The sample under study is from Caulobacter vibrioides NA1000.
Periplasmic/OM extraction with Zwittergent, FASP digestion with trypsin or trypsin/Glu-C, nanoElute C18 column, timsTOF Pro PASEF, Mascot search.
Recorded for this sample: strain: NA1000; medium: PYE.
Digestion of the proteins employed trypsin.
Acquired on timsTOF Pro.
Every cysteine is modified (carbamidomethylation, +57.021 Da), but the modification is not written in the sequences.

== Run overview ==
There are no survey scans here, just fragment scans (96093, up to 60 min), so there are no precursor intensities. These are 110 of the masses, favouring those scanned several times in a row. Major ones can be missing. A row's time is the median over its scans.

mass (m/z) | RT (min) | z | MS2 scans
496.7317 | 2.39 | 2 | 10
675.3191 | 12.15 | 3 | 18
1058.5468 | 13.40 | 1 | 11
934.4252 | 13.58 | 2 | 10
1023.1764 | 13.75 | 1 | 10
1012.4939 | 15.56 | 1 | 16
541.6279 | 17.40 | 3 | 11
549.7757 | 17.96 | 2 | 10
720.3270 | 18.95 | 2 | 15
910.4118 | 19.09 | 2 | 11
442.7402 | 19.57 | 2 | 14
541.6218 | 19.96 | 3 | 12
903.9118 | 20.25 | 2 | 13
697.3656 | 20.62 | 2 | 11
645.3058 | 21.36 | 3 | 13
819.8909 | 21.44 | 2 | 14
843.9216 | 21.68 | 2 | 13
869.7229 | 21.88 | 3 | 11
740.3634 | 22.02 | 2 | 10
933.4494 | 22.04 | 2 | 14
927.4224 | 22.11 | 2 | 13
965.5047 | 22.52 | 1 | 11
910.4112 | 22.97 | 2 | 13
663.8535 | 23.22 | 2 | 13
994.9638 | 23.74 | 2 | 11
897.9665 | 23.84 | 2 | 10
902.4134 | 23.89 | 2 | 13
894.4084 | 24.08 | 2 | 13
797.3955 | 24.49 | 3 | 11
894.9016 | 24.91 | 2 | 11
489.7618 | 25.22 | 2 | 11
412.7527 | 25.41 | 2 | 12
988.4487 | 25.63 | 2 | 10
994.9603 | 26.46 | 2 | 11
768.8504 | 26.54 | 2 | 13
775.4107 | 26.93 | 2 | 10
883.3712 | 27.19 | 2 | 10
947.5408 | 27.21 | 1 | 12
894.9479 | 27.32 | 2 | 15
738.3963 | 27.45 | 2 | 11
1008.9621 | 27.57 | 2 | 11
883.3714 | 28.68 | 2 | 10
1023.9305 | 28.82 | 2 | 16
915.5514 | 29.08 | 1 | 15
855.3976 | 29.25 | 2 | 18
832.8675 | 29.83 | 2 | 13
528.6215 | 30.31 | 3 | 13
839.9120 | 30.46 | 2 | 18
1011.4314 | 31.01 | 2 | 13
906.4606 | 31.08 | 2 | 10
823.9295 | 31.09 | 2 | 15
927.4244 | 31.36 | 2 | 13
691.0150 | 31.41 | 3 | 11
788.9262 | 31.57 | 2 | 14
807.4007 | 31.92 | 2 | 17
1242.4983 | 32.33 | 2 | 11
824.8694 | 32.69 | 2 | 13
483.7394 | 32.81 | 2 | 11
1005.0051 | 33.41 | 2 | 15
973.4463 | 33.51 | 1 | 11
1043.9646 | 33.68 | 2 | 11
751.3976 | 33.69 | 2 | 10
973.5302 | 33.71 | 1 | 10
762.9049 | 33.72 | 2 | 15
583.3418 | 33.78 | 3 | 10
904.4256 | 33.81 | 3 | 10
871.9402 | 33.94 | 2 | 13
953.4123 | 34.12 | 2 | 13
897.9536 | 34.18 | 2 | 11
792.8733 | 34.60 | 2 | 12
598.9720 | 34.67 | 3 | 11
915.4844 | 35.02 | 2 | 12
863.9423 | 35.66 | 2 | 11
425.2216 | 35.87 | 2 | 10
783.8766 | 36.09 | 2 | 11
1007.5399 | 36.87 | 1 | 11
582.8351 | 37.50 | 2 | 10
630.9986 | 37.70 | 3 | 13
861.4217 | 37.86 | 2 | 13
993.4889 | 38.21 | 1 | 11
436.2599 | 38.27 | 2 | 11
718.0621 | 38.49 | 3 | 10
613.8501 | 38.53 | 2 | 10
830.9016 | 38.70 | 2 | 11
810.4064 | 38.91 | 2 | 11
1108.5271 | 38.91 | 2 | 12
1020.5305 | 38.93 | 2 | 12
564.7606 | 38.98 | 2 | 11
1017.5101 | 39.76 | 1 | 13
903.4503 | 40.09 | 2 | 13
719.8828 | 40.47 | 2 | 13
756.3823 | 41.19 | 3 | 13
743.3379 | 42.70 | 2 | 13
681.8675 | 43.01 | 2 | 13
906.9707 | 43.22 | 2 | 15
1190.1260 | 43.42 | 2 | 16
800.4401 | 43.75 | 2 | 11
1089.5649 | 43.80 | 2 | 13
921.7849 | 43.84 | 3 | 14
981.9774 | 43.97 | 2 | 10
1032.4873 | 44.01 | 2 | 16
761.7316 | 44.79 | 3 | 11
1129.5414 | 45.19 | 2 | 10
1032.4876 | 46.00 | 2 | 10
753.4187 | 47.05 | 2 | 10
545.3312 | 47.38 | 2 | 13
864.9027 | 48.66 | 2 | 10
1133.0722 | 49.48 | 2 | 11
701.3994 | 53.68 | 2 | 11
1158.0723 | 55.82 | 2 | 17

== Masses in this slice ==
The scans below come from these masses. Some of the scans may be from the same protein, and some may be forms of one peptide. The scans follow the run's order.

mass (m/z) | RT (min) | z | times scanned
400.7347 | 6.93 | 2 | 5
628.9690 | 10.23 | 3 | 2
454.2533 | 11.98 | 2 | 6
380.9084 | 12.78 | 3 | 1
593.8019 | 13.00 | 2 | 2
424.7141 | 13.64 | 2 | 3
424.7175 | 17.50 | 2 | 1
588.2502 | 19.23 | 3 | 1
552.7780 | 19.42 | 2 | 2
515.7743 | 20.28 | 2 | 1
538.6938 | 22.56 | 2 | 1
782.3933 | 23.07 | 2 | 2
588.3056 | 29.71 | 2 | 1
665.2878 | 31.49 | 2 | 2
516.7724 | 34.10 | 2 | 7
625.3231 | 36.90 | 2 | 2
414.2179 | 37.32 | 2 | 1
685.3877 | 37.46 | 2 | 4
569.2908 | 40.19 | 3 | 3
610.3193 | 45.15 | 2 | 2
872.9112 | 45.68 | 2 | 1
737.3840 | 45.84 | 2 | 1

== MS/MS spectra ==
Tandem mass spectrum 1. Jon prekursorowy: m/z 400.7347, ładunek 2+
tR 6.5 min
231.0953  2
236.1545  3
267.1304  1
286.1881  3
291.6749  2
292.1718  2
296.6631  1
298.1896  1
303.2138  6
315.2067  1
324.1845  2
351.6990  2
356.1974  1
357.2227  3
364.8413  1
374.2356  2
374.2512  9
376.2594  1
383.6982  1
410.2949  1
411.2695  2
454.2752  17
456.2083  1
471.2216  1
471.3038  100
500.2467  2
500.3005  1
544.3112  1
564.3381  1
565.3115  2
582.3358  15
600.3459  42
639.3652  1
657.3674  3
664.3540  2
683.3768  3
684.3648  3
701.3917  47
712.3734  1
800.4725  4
Interpretation: VTEPAKR
Match confidence: high, 99%
Peak identities: y2 = 303.2138; y3 = 374.2512; y4 = 471.3038; y4 2+ = 236.1545; y5 = 600.3459; y6 = 701.3917; y2-NH3 = 286.1881; y3-NH3 = 357.2227; y4-NH3 = 454.2752; y5-H2O = 582.3358; y5-H2O 2+ = 291.6749; y6-H2O = 683.3768; y6-NH3 = 684.3648; internal TE = 231.0953

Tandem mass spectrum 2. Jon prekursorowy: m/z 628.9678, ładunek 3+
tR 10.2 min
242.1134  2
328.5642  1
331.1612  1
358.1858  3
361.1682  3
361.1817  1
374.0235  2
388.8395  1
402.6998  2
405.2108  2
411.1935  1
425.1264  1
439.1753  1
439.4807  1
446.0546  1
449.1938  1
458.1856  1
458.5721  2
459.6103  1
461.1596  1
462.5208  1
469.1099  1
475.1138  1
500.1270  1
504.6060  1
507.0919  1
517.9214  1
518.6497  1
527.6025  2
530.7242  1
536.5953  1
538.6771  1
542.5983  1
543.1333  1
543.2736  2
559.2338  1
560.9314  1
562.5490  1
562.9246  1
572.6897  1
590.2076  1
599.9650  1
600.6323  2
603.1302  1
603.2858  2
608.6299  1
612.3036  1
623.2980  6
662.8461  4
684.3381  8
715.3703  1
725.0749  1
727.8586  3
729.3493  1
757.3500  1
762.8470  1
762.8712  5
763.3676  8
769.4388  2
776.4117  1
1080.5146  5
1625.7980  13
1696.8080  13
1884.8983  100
Interpretation: STATAESRPYHHGDLSR
Match confidence: fairly high, 90%
Peak identities: y6 = 684.3381; y13 2+ = 762.8712; y14 = 1625.7980; y14 3+ = 542.5983; y15 = 1696.8080; b4 = 361.1682; b8 2+ = 402.6998; b3-H2O = 242.1134; parent-NH3 3+ = 623.2980; parent = 1884.8983; y13 2+ isotope = 763.3676

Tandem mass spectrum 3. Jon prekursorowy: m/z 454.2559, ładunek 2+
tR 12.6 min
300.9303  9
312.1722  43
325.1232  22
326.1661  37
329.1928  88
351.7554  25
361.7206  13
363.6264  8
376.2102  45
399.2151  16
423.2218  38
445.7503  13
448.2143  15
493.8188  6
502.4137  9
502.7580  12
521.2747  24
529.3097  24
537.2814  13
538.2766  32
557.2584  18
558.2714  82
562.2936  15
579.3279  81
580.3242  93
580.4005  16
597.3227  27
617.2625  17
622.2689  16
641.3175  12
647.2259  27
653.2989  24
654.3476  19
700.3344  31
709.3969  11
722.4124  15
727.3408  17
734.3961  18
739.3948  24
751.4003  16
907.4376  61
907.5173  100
Interpretation: RPPIDPGR
Match confidence: fairly high, 85%
Peak identities: y3 = 329.1928; y6 = 654.3476; y7 = 751.4003; y7 2+ = 376.2102; b5 = 579.3279; y3-NH3 = 312.1722; y7-NH3 = 734.3961; b5-NH3 = 562.2936; parent-NH3 2+ = 445.7503; internal PPID = 423.2218

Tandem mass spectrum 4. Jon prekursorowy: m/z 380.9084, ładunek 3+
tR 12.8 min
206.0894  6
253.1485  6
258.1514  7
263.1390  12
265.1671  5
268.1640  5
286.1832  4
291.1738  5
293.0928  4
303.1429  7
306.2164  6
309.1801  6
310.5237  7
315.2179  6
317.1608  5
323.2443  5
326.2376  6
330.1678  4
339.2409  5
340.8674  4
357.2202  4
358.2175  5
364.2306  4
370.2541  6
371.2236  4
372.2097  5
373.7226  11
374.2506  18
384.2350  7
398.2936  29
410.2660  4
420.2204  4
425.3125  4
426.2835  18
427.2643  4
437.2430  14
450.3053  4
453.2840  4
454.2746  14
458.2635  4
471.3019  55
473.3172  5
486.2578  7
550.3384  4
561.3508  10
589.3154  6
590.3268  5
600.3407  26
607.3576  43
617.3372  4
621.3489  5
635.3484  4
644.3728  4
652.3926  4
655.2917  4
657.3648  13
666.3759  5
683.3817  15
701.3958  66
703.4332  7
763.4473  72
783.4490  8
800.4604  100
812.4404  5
Against scan 1, this peptide measures about 340.25 Da heavier. Shared peaks include scan 1's y3, y4, y5 and y6.
Interpretation: VLKVTEPAKR
Match confidence: high, 99%
Peak identities: y3 = 374.2506; y4 = 471.3019; y5 = 600.3407; y6 = 701.3958; y7 = 800.4604; b7 2+ = 384.2350; y2-NH3 = 286.1832; y3-NH3 = 357.2202; y4-NH3 = 454.2746; y6-H2O = 683.3817; b3-H2O = 323.2443; internal VTE = 330.1678

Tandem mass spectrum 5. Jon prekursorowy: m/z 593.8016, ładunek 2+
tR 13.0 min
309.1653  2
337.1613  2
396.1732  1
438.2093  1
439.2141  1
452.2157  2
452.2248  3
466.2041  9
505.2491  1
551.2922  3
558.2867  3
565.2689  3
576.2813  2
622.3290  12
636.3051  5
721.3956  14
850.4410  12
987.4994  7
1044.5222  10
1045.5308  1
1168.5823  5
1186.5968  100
Interpretation: AAGHEVAVYNR
Match confidence: high, 99%
Peak identities: y3 = 452.2248; y4 = 551.2922; y5 = 622.3290; y6 = 721.3956; y7 = 850.4410; y8 = 987.4994; y9 = 1044.5222; y10 2+ = 558.2867; b4 = 337.1613; b5 = 466.2041; b6 = 565.2689; b7 = 636.3051; a4 = 309.1653; a5 = 438.2093; parent = 1186.5968; y9 isotope = 1045.5308

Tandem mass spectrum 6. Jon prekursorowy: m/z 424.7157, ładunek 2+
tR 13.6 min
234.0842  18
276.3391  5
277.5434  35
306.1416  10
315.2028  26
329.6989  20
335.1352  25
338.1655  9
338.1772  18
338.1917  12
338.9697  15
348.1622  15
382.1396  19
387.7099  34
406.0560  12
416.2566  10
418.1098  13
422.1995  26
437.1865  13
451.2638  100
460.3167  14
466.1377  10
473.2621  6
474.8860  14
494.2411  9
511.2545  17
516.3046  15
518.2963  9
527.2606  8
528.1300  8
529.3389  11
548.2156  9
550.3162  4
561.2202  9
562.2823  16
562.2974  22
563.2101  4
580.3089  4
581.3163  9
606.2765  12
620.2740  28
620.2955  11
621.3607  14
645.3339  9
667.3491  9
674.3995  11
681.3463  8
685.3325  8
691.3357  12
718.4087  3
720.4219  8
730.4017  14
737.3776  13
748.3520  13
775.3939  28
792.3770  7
Interpretation: DNPALYR
Match confidence: low, 60%
Peak identities: y2 = 338.1772; y3 = 451.2638; b5 = 511.2545

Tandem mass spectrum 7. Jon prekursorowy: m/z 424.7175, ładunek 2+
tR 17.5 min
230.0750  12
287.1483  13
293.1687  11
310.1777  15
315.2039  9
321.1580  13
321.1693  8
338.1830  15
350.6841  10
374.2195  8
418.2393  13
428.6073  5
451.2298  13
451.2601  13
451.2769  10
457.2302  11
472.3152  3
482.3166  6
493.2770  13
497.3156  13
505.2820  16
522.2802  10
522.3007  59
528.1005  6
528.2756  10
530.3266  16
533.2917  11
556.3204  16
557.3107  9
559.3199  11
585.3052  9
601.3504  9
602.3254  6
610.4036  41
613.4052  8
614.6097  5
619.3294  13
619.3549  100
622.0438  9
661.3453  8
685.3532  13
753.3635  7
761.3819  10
Interpretation: DNPALYR
Match confidence: fairly high, 95%
Peak identities: y2 = 338.1830; y3 = 451.2601; y4 = 522.3007; y5 = 619.3549; y5 2+ = 310.1777; b2 = 230.0750; y2-NH3 = 321.1580; y4-NH3 = 505.2820; y5-NH3 = 602.3254

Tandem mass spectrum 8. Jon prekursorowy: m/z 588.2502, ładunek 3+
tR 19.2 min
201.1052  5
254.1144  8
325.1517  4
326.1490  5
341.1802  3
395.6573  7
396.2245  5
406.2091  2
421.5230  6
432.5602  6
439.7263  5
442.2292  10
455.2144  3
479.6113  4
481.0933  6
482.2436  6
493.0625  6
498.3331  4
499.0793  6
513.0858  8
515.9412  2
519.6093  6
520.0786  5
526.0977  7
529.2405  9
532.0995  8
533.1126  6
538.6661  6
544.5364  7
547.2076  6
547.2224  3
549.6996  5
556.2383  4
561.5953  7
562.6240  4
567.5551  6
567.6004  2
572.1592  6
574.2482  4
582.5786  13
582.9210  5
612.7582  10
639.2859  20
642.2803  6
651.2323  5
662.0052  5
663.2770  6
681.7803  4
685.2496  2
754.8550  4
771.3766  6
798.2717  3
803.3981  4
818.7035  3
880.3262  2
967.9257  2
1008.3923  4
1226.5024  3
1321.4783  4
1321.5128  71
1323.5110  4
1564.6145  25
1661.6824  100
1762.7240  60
Interpretation: TPGSVPMSDHDDAYDR
Match confidence: fairly high, 85%
Peak identities: y5 = 639.2859; y9 2+ = 547.2076; y11 = 1321.5128; y14 = 1564.6145; y15 = 1661.6824; b5 = 442.2292; y4-NH3 2+ = 254.1144; b4-H2O = 325.1517; parent-NH3 3+ = 582.5786; parent = 1762.7240; internal PGSV = 341.1802

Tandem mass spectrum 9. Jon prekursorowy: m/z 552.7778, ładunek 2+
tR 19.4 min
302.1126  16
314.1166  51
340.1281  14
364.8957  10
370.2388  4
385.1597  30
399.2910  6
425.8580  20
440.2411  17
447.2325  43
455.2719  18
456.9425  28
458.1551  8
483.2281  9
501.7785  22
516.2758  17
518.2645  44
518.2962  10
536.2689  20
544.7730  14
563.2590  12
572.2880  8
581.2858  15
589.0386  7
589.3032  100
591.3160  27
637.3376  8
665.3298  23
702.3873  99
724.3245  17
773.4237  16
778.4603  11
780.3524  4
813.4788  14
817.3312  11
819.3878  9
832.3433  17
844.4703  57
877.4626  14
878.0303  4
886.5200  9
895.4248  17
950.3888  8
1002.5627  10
Interpretation: EMAALAAQSGR
Match confidence: high, 99%
Peak identities: y4 = 447.2325; y5 = 518.2645; y6 = 589.3032; y7 = 702.3873; y8 = 773.4237; y9 = 844.4703; b3-H2O = 314.1166

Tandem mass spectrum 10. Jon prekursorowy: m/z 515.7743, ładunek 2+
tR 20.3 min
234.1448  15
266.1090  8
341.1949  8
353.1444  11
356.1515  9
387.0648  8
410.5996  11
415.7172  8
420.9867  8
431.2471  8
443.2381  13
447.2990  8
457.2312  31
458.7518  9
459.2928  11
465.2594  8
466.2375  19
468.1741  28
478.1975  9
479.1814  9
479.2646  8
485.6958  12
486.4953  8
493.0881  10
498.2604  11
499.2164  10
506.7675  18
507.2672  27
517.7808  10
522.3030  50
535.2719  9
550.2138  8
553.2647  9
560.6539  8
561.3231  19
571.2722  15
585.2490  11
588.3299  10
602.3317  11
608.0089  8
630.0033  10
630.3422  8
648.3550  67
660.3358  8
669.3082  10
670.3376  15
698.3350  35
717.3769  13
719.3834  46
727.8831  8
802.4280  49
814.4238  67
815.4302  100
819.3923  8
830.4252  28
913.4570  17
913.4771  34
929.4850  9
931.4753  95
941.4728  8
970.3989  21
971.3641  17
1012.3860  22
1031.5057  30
Interpretation: VET(-18.01)ASDLVSK
Match confidence: fairly high, 90%
Peak identities: y2 = 234.1448; y5 = 561.3231; y6 = 648.3550; y7 = 719.3834; y8 = 802.4280; y9 = 931.4753; y9 2+ = 466.2375; b6 = 585.2490; b7 = 698.3350; y6-H2O = 630.3422; y9-H2O = 913.4570; y9-H2O 2+ = 457.2312; a7 = 670.3376; parent-H2O 2+ = 506.7675; parent-NH3 2+ = 507.2672

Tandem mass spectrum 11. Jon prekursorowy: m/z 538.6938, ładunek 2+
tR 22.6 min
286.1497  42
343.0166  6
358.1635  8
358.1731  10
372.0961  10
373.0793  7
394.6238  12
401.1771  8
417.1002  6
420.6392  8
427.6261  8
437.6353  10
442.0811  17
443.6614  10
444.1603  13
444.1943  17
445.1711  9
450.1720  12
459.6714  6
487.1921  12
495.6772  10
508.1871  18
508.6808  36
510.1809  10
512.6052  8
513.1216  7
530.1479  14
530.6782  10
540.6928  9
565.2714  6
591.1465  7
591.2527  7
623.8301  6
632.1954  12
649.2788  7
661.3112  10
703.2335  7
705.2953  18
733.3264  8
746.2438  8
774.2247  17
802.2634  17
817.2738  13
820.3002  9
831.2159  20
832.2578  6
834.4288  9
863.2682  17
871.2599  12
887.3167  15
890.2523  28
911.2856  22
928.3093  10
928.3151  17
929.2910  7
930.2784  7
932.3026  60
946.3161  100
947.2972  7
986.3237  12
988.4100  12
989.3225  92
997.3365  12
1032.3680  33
Interpretation: none found

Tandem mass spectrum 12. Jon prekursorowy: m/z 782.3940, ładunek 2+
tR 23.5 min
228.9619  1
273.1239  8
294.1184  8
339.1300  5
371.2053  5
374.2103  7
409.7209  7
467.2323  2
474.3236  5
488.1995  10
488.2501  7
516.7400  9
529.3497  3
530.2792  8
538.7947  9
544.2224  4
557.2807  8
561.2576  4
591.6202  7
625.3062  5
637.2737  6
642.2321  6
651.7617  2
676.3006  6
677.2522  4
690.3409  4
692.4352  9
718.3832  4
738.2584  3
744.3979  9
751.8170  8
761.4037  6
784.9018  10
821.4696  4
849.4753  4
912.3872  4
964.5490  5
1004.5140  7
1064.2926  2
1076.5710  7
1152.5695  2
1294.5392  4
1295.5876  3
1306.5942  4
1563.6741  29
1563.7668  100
Interpretation: none found

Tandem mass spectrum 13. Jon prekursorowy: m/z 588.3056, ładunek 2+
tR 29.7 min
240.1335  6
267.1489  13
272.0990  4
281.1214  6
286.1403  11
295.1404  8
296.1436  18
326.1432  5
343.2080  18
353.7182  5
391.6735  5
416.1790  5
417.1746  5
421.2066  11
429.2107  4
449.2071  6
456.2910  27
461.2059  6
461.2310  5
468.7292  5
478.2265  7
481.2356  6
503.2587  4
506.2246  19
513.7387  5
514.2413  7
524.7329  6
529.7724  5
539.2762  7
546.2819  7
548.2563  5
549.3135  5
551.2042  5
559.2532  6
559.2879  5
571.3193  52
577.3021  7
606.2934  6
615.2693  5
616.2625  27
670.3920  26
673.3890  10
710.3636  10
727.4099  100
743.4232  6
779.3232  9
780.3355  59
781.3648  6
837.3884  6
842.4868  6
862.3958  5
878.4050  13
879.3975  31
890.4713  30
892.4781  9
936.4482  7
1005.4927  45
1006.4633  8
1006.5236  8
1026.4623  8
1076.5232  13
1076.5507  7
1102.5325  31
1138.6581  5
Interpretation: VADYGVDIAPR
Match confidence: high, 99%
Peak identities: y3 = 343.2080; y4 = 456.2910; y5 = 571.3193; y6 = 670.3920; y7 = 727.4099; y8 = 890.4713; y9 = 1005.4927; y9 2+ = 503.2587; y10 = 1076.5507; b3 = 286.1403; b4 = 449.2071; b5 = 506.2246; y10-H2O 2+ = 529.7724; a4 = 421.2066; a5 = 478.2265

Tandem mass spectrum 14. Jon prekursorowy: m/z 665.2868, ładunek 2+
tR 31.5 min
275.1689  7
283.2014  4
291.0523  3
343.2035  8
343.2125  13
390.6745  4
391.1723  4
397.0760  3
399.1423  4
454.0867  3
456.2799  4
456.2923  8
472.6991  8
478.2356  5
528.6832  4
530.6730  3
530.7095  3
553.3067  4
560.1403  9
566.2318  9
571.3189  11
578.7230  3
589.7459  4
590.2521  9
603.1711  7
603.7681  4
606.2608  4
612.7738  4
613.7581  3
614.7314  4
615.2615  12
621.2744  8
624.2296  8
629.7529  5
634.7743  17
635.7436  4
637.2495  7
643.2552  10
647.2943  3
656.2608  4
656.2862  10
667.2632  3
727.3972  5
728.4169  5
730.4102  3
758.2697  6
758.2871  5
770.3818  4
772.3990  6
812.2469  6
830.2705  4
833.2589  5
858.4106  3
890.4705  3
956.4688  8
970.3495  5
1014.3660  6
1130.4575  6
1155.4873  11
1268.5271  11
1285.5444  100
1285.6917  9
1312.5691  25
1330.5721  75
Interpretation: TVADYGVDIAPR with an iron(III) ion in place of three protons (+52.911 Da); the site is not settled
Match confidence: low, 40%
Peak identities: y3 = 343.2125; y4 = 456.2923; y5 = 571.3189; y7 = 727.3972; y8 = 890.4705; b5 = 603.1711; y5-H2O = 553.3067; y11-NH3 2+ = 606.2608; parent-H2O 2+ = 656.2862

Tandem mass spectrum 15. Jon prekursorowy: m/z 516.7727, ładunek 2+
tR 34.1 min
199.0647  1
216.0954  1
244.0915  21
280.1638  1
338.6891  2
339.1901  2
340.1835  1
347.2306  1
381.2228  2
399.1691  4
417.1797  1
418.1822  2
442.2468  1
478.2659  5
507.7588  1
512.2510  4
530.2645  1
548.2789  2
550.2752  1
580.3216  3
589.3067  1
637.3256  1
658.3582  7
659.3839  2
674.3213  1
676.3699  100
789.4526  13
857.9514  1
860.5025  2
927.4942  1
Interpretation: unknown

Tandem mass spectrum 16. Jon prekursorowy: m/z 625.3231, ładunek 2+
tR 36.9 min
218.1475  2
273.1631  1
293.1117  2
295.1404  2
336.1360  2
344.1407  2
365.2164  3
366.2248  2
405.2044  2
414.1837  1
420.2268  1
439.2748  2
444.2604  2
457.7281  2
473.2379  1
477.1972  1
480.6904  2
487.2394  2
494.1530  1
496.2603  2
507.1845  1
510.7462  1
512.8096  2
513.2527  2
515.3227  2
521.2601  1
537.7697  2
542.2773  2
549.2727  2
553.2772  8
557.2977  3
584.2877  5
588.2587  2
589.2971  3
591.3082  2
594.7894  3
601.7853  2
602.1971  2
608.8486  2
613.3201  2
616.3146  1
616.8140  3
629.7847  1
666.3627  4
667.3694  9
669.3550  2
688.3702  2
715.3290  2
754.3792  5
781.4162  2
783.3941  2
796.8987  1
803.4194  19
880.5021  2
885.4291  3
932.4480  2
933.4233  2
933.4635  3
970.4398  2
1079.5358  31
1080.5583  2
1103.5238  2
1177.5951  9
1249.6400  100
Interpretation: AVFEHLGMFAK
Match confidence: high, 99%
Peak identities: y2 = 218.1475; y3 = 365.2164; y4 = 496.2603; y5 = 553.2772; y6 = 666.3627; y7 = 803.4194; y8 = 932.4480; y9 = 1079.5358; b5 = 584.2877; b7 = 754.3792; b8 = 885.4291; b10 = 1103.5238; y8-H2O 2+ = 457.7281; parent-H2O 2+ = 616.3146; parent-NH3 2+ = 616.8140; parent = 1249.6400; internal GMF = 336.1360

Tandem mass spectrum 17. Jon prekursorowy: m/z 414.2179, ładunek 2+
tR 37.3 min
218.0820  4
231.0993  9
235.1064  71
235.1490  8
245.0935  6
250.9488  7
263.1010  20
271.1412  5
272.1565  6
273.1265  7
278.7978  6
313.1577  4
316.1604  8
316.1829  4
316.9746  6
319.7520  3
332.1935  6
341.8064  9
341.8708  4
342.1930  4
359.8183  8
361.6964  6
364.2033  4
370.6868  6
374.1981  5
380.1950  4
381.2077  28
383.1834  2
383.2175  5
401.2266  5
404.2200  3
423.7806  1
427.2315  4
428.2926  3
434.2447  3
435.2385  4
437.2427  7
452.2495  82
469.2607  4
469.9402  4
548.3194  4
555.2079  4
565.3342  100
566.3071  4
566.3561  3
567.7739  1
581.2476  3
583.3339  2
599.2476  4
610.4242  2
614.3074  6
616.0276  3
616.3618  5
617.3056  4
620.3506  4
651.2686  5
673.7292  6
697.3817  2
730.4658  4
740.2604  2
Interpretation: DFLAFSK
Match confidence: fairly high, 85%
Peak identities: y3 = 381.2077; y4 = 452.2495; y5 = 565.3342; b2 = 263.1010; y4-H2O = 434.2447; b2-H2O = 245.0935; a2 = 235.1064

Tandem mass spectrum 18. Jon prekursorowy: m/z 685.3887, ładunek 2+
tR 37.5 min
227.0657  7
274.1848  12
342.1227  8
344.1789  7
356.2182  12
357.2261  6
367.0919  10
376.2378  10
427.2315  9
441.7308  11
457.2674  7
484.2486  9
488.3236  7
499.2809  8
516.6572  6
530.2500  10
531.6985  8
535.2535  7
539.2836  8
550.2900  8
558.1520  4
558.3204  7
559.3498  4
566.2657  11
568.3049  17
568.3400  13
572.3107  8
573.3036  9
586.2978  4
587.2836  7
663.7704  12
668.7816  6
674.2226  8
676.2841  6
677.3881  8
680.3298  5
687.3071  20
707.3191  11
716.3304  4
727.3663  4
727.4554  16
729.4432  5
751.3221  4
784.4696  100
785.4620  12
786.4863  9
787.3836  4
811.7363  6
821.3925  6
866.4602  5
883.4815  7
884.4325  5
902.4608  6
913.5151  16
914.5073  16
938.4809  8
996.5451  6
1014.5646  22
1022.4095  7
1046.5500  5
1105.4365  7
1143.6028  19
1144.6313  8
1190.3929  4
Interpretation: ILETEGPAALSLR
Match confidence: high, 99%
Peak identities: y4 = 488.3236; y5 = 559.3498; y7 = 727.4554; y8 = 784.4696; y9 = 913.5151; y10 = 1014.5646; y11 = 1143.6028; y11 2+ = 572.3107; b3 = 356.2182; b4 = 457.2674; y3-H2O = 357.2261; y10-H2O = 996.5451; b5-H2O = 568.3049

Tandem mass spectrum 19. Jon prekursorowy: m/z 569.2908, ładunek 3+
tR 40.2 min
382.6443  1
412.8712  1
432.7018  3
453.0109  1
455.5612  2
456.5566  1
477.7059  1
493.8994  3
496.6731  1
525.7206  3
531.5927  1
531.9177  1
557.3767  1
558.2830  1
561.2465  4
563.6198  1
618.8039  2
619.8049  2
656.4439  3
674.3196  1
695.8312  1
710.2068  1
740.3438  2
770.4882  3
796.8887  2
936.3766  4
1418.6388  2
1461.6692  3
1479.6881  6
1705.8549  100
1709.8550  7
Interpretation: ILNM(+15.99)LTTETYTAYR
Match confidence: low, 60%
Peak identities: y12 = 1479.6881; y12 2+ = 740.3438; y12 3+ = 493.8994; y13 2+ = 796.8887; y13 3+ = 531.5927; y11-H2O 2+ = 674.3196; y12-H2O = 1461.6692; parent-NH3 3+ = 563.6198; parent = 1705.8549

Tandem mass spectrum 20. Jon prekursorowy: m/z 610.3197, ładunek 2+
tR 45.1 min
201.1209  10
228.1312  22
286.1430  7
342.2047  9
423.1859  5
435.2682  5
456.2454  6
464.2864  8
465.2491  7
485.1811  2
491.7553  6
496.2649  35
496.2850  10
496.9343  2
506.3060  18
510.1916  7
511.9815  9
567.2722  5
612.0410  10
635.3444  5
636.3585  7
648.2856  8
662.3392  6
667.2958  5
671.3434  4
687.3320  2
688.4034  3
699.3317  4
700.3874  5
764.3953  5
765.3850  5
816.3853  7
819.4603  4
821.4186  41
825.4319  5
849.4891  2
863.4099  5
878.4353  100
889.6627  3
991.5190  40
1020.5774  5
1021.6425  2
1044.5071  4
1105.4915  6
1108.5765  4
Interpretation: DLLGGEEAFLR
Match confidence: high, 99%
Peak identities: y3 = 435.2682; y4 = 506.3060; y5 = 635.3444; y6 = 764.3953; y7 = 821.4186; y8 = 878.4353; y9 = 991.5190; y9 2+ = 496.2649; b3 = 342.2047; b5 = 456.2454; b6-H2O = 567.2722; a2 = 201.1209

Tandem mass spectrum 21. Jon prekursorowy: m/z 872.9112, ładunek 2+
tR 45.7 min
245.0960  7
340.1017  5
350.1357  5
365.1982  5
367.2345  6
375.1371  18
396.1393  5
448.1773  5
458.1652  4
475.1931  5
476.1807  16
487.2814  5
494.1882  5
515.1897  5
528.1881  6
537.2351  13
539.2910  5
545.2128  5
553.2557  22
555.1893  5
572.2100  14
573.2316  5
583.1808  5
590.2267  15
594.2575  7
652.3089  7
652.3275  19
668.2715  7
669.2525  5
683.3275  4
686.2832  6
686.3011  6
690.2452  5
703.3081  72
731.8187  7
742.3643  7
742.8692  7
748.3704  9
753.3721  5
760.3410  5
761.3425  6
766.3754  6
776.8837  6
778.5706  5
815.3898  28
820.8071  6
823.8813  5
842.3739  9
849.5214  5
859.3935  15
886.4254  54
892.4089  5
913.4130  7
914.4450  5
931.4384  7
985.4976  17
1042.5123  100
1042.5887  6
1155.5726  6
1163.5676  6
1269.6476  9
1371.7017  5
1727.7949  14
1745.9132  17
Interpretation: DQMTNLGVAYVCFAR
Match confidence: medium, 65%
Runners-up: DQMTNIGVAYVCFAR, very low, 30%
I/L variants: identical fragment masses.
Peak identities (best match): y4 = 553.2557; y5 = 652.3275; y6 = 815.3898; y7 = 886.4254; y8 = 985.4976; y9 = 1042.5123; y11 = 1269.6476; b3 = 375.1371; b4 = 476.1807; b5 = 590.2267; b6 = 703.3081; b7 = 760.3410; b8 = 859.3935; y13-H2O 2+ = 742.3643; y13-NH3 2+ = 742.8692; b4-H2O = 458.1652; b5-H2O = 572.2100; b6-NH3 = 686.2832; b8-NH3 = 842.3739; b9-NH3 = 913.4130

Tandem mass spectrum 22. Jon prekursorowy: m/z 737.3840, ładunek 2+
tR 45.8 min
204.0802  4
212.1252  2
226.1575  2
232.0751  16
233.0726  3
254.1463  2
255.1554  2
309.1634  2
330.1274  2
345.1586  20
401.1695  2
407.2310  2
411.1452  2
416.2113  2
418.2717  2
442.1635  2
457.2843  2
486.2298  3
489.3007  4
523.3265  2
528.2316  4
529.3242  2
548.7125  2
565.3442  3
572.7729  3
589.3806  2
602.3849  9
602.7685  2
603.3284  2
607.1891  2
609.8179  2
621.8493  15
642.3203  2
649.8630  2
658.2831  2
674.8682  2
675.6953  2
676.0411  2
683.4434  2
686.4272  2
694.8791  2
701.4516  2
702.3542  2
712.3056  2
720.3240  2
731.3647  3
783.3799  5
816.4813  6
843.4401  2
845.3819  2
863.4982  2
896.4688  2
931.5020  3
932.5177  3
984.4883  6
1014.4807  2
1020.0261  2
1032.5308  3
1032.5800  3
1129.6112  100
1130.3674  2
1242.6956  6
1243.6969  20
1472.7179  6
Interpretation: ACLPTDDVLAAISK
Match confidence: high, 99%
Peak identities: y4 = 418.2717; y5 = 489.3007; y6 = 602.3849; y7 = 701.4516; y8 = 816.4813; y9 = 931.5020; y11 = 1129.6112; y12 = 1242.6956; y12 2+ = 621.8493; b2 = 232.0751; b3 = 345.1586; b6 = 658.2831; y7-H2O = 683.4434; a2 = 204.0802; internal DDV = 330.1274; internal PTDDV = 528.2316

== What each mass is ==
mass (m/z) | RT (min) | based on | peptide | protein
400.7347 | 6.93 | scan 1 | VTEPAKR | Electron transfer flavoprotein subunit beta (A0A0H3C4K0)
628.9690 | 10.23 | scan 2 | STATAESRPYHHGDLSR | Transcriptional regulator, TetR family (Q9A690)
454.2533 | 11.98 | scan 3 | RPPIDPGR | Uncharacterized protein (A0A0H3C2R0)
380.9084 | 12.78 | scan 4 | VLKVTEPAKR | Electron transfer flavoprotein subunit beta (A0A0H3C4K0)
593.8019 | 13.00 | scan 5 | AAGHEVAVYNR | 3-hydroxyisobutyrate dehydrogenase (A0A0H3C9X7)
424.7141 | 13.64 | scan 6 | DNPALYR (uncertain) | Transcriptional regulator, TetR family (Q9A690), if the peptide is right
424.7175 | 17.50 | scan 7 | DNPALYR | Transcriptional regulator, TetR family (Q9A690)
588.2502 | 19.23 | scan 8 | TPGSVPMSDHDDAYDR | Uncharacterized protein (A0A0H3C2R0)
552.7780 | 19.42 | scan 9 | EMAALAAQSGR | 3-hydroxyisobutyrate dehydrogenase (A0A0H3C9X7)
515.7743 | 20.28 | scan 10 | VET(-18.01)ASDLVSK | Electron transfer flavoprotein subunit beta (A0A0H3C4K0)
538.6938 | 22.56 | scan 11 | unknown | -
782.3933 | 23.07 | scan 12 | unknown | -
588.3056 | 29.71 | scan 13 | VADYGVDIAPR | Electron transfer flavoprotein subunit beta (A0A0H3C4K0)
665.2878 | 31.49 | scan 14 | TVADYGVDIAPR plus an iron(III) ion in place of three protons (+52.911 Da), site not determined (only a guess) | Electron transfer flavoprotein subunit beta (A0A0H3C4K0), if the peptide is right
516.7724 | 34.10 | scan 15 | unknown | -
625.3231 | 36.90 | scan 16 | AVFEHLGMFAK | Transcriptional regulator, TetR family (Q9A690)
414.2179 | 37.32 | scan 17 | DFLAFSK | DUF2237 domain-containing protein (A0A0H3CD39)
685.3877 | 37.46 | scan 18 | ILETEGPAALSLR | Transcriptional regulator, TetR family (Q9A690)
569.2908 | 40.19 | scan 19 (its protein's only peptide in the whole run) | ILNM(+15.99)LTTETYTAYR (uncertain) | hfaE, if the peptide is right (rests on one peptide)
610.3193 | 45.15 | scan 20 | DLLGGEEAFLR | Transcriptional regulator, TetR family (Q9A690)
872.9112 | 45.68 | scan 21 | DQMTNLGVAYVCFAR (I or L uncertain) | Transcriptional regulator, TetR family (Q9A690)
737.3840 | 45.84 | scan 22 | ACLPTDDVLAAISK | 3-hydroxyisobutyrate dehydrogenase (A0A0H3C9X7)

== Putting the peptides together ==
- Scans 1, 4, 10 and 13: 4 peptides of Electron transfer flavoprotein subunit beta (CCNA_00764, A0A0H3C4K0). These scans cover residues 204-214, 217-226 and 232-241 of its 248 residues. Scan 14 may belong here too.
- Scans 2, 7, 16, 18, 20 and 21: 6 peptides of Transcriptional regulator, TetR family (CC_2204, Q9A690). These scans cover residues 8-24, 33-45, 96-117 and 187-208 of its 215 residues. Scan 6 may belong here too.
- Scans 3 and 8: 2 peptides of Uncharacterized protein (CCNA_00098, A0A0H3C2R0). These scans cover residues 6-13 and 49-64 of its 96 residues.
- Scans 5, 9 and 22: 3 peptides of 3-hydroxyisobutyrate dehydrogenase (CCNA_01645, A0A0H3C9X7). These scans cover residues 21-31, 101-111 and 192-205 of its 286 residues.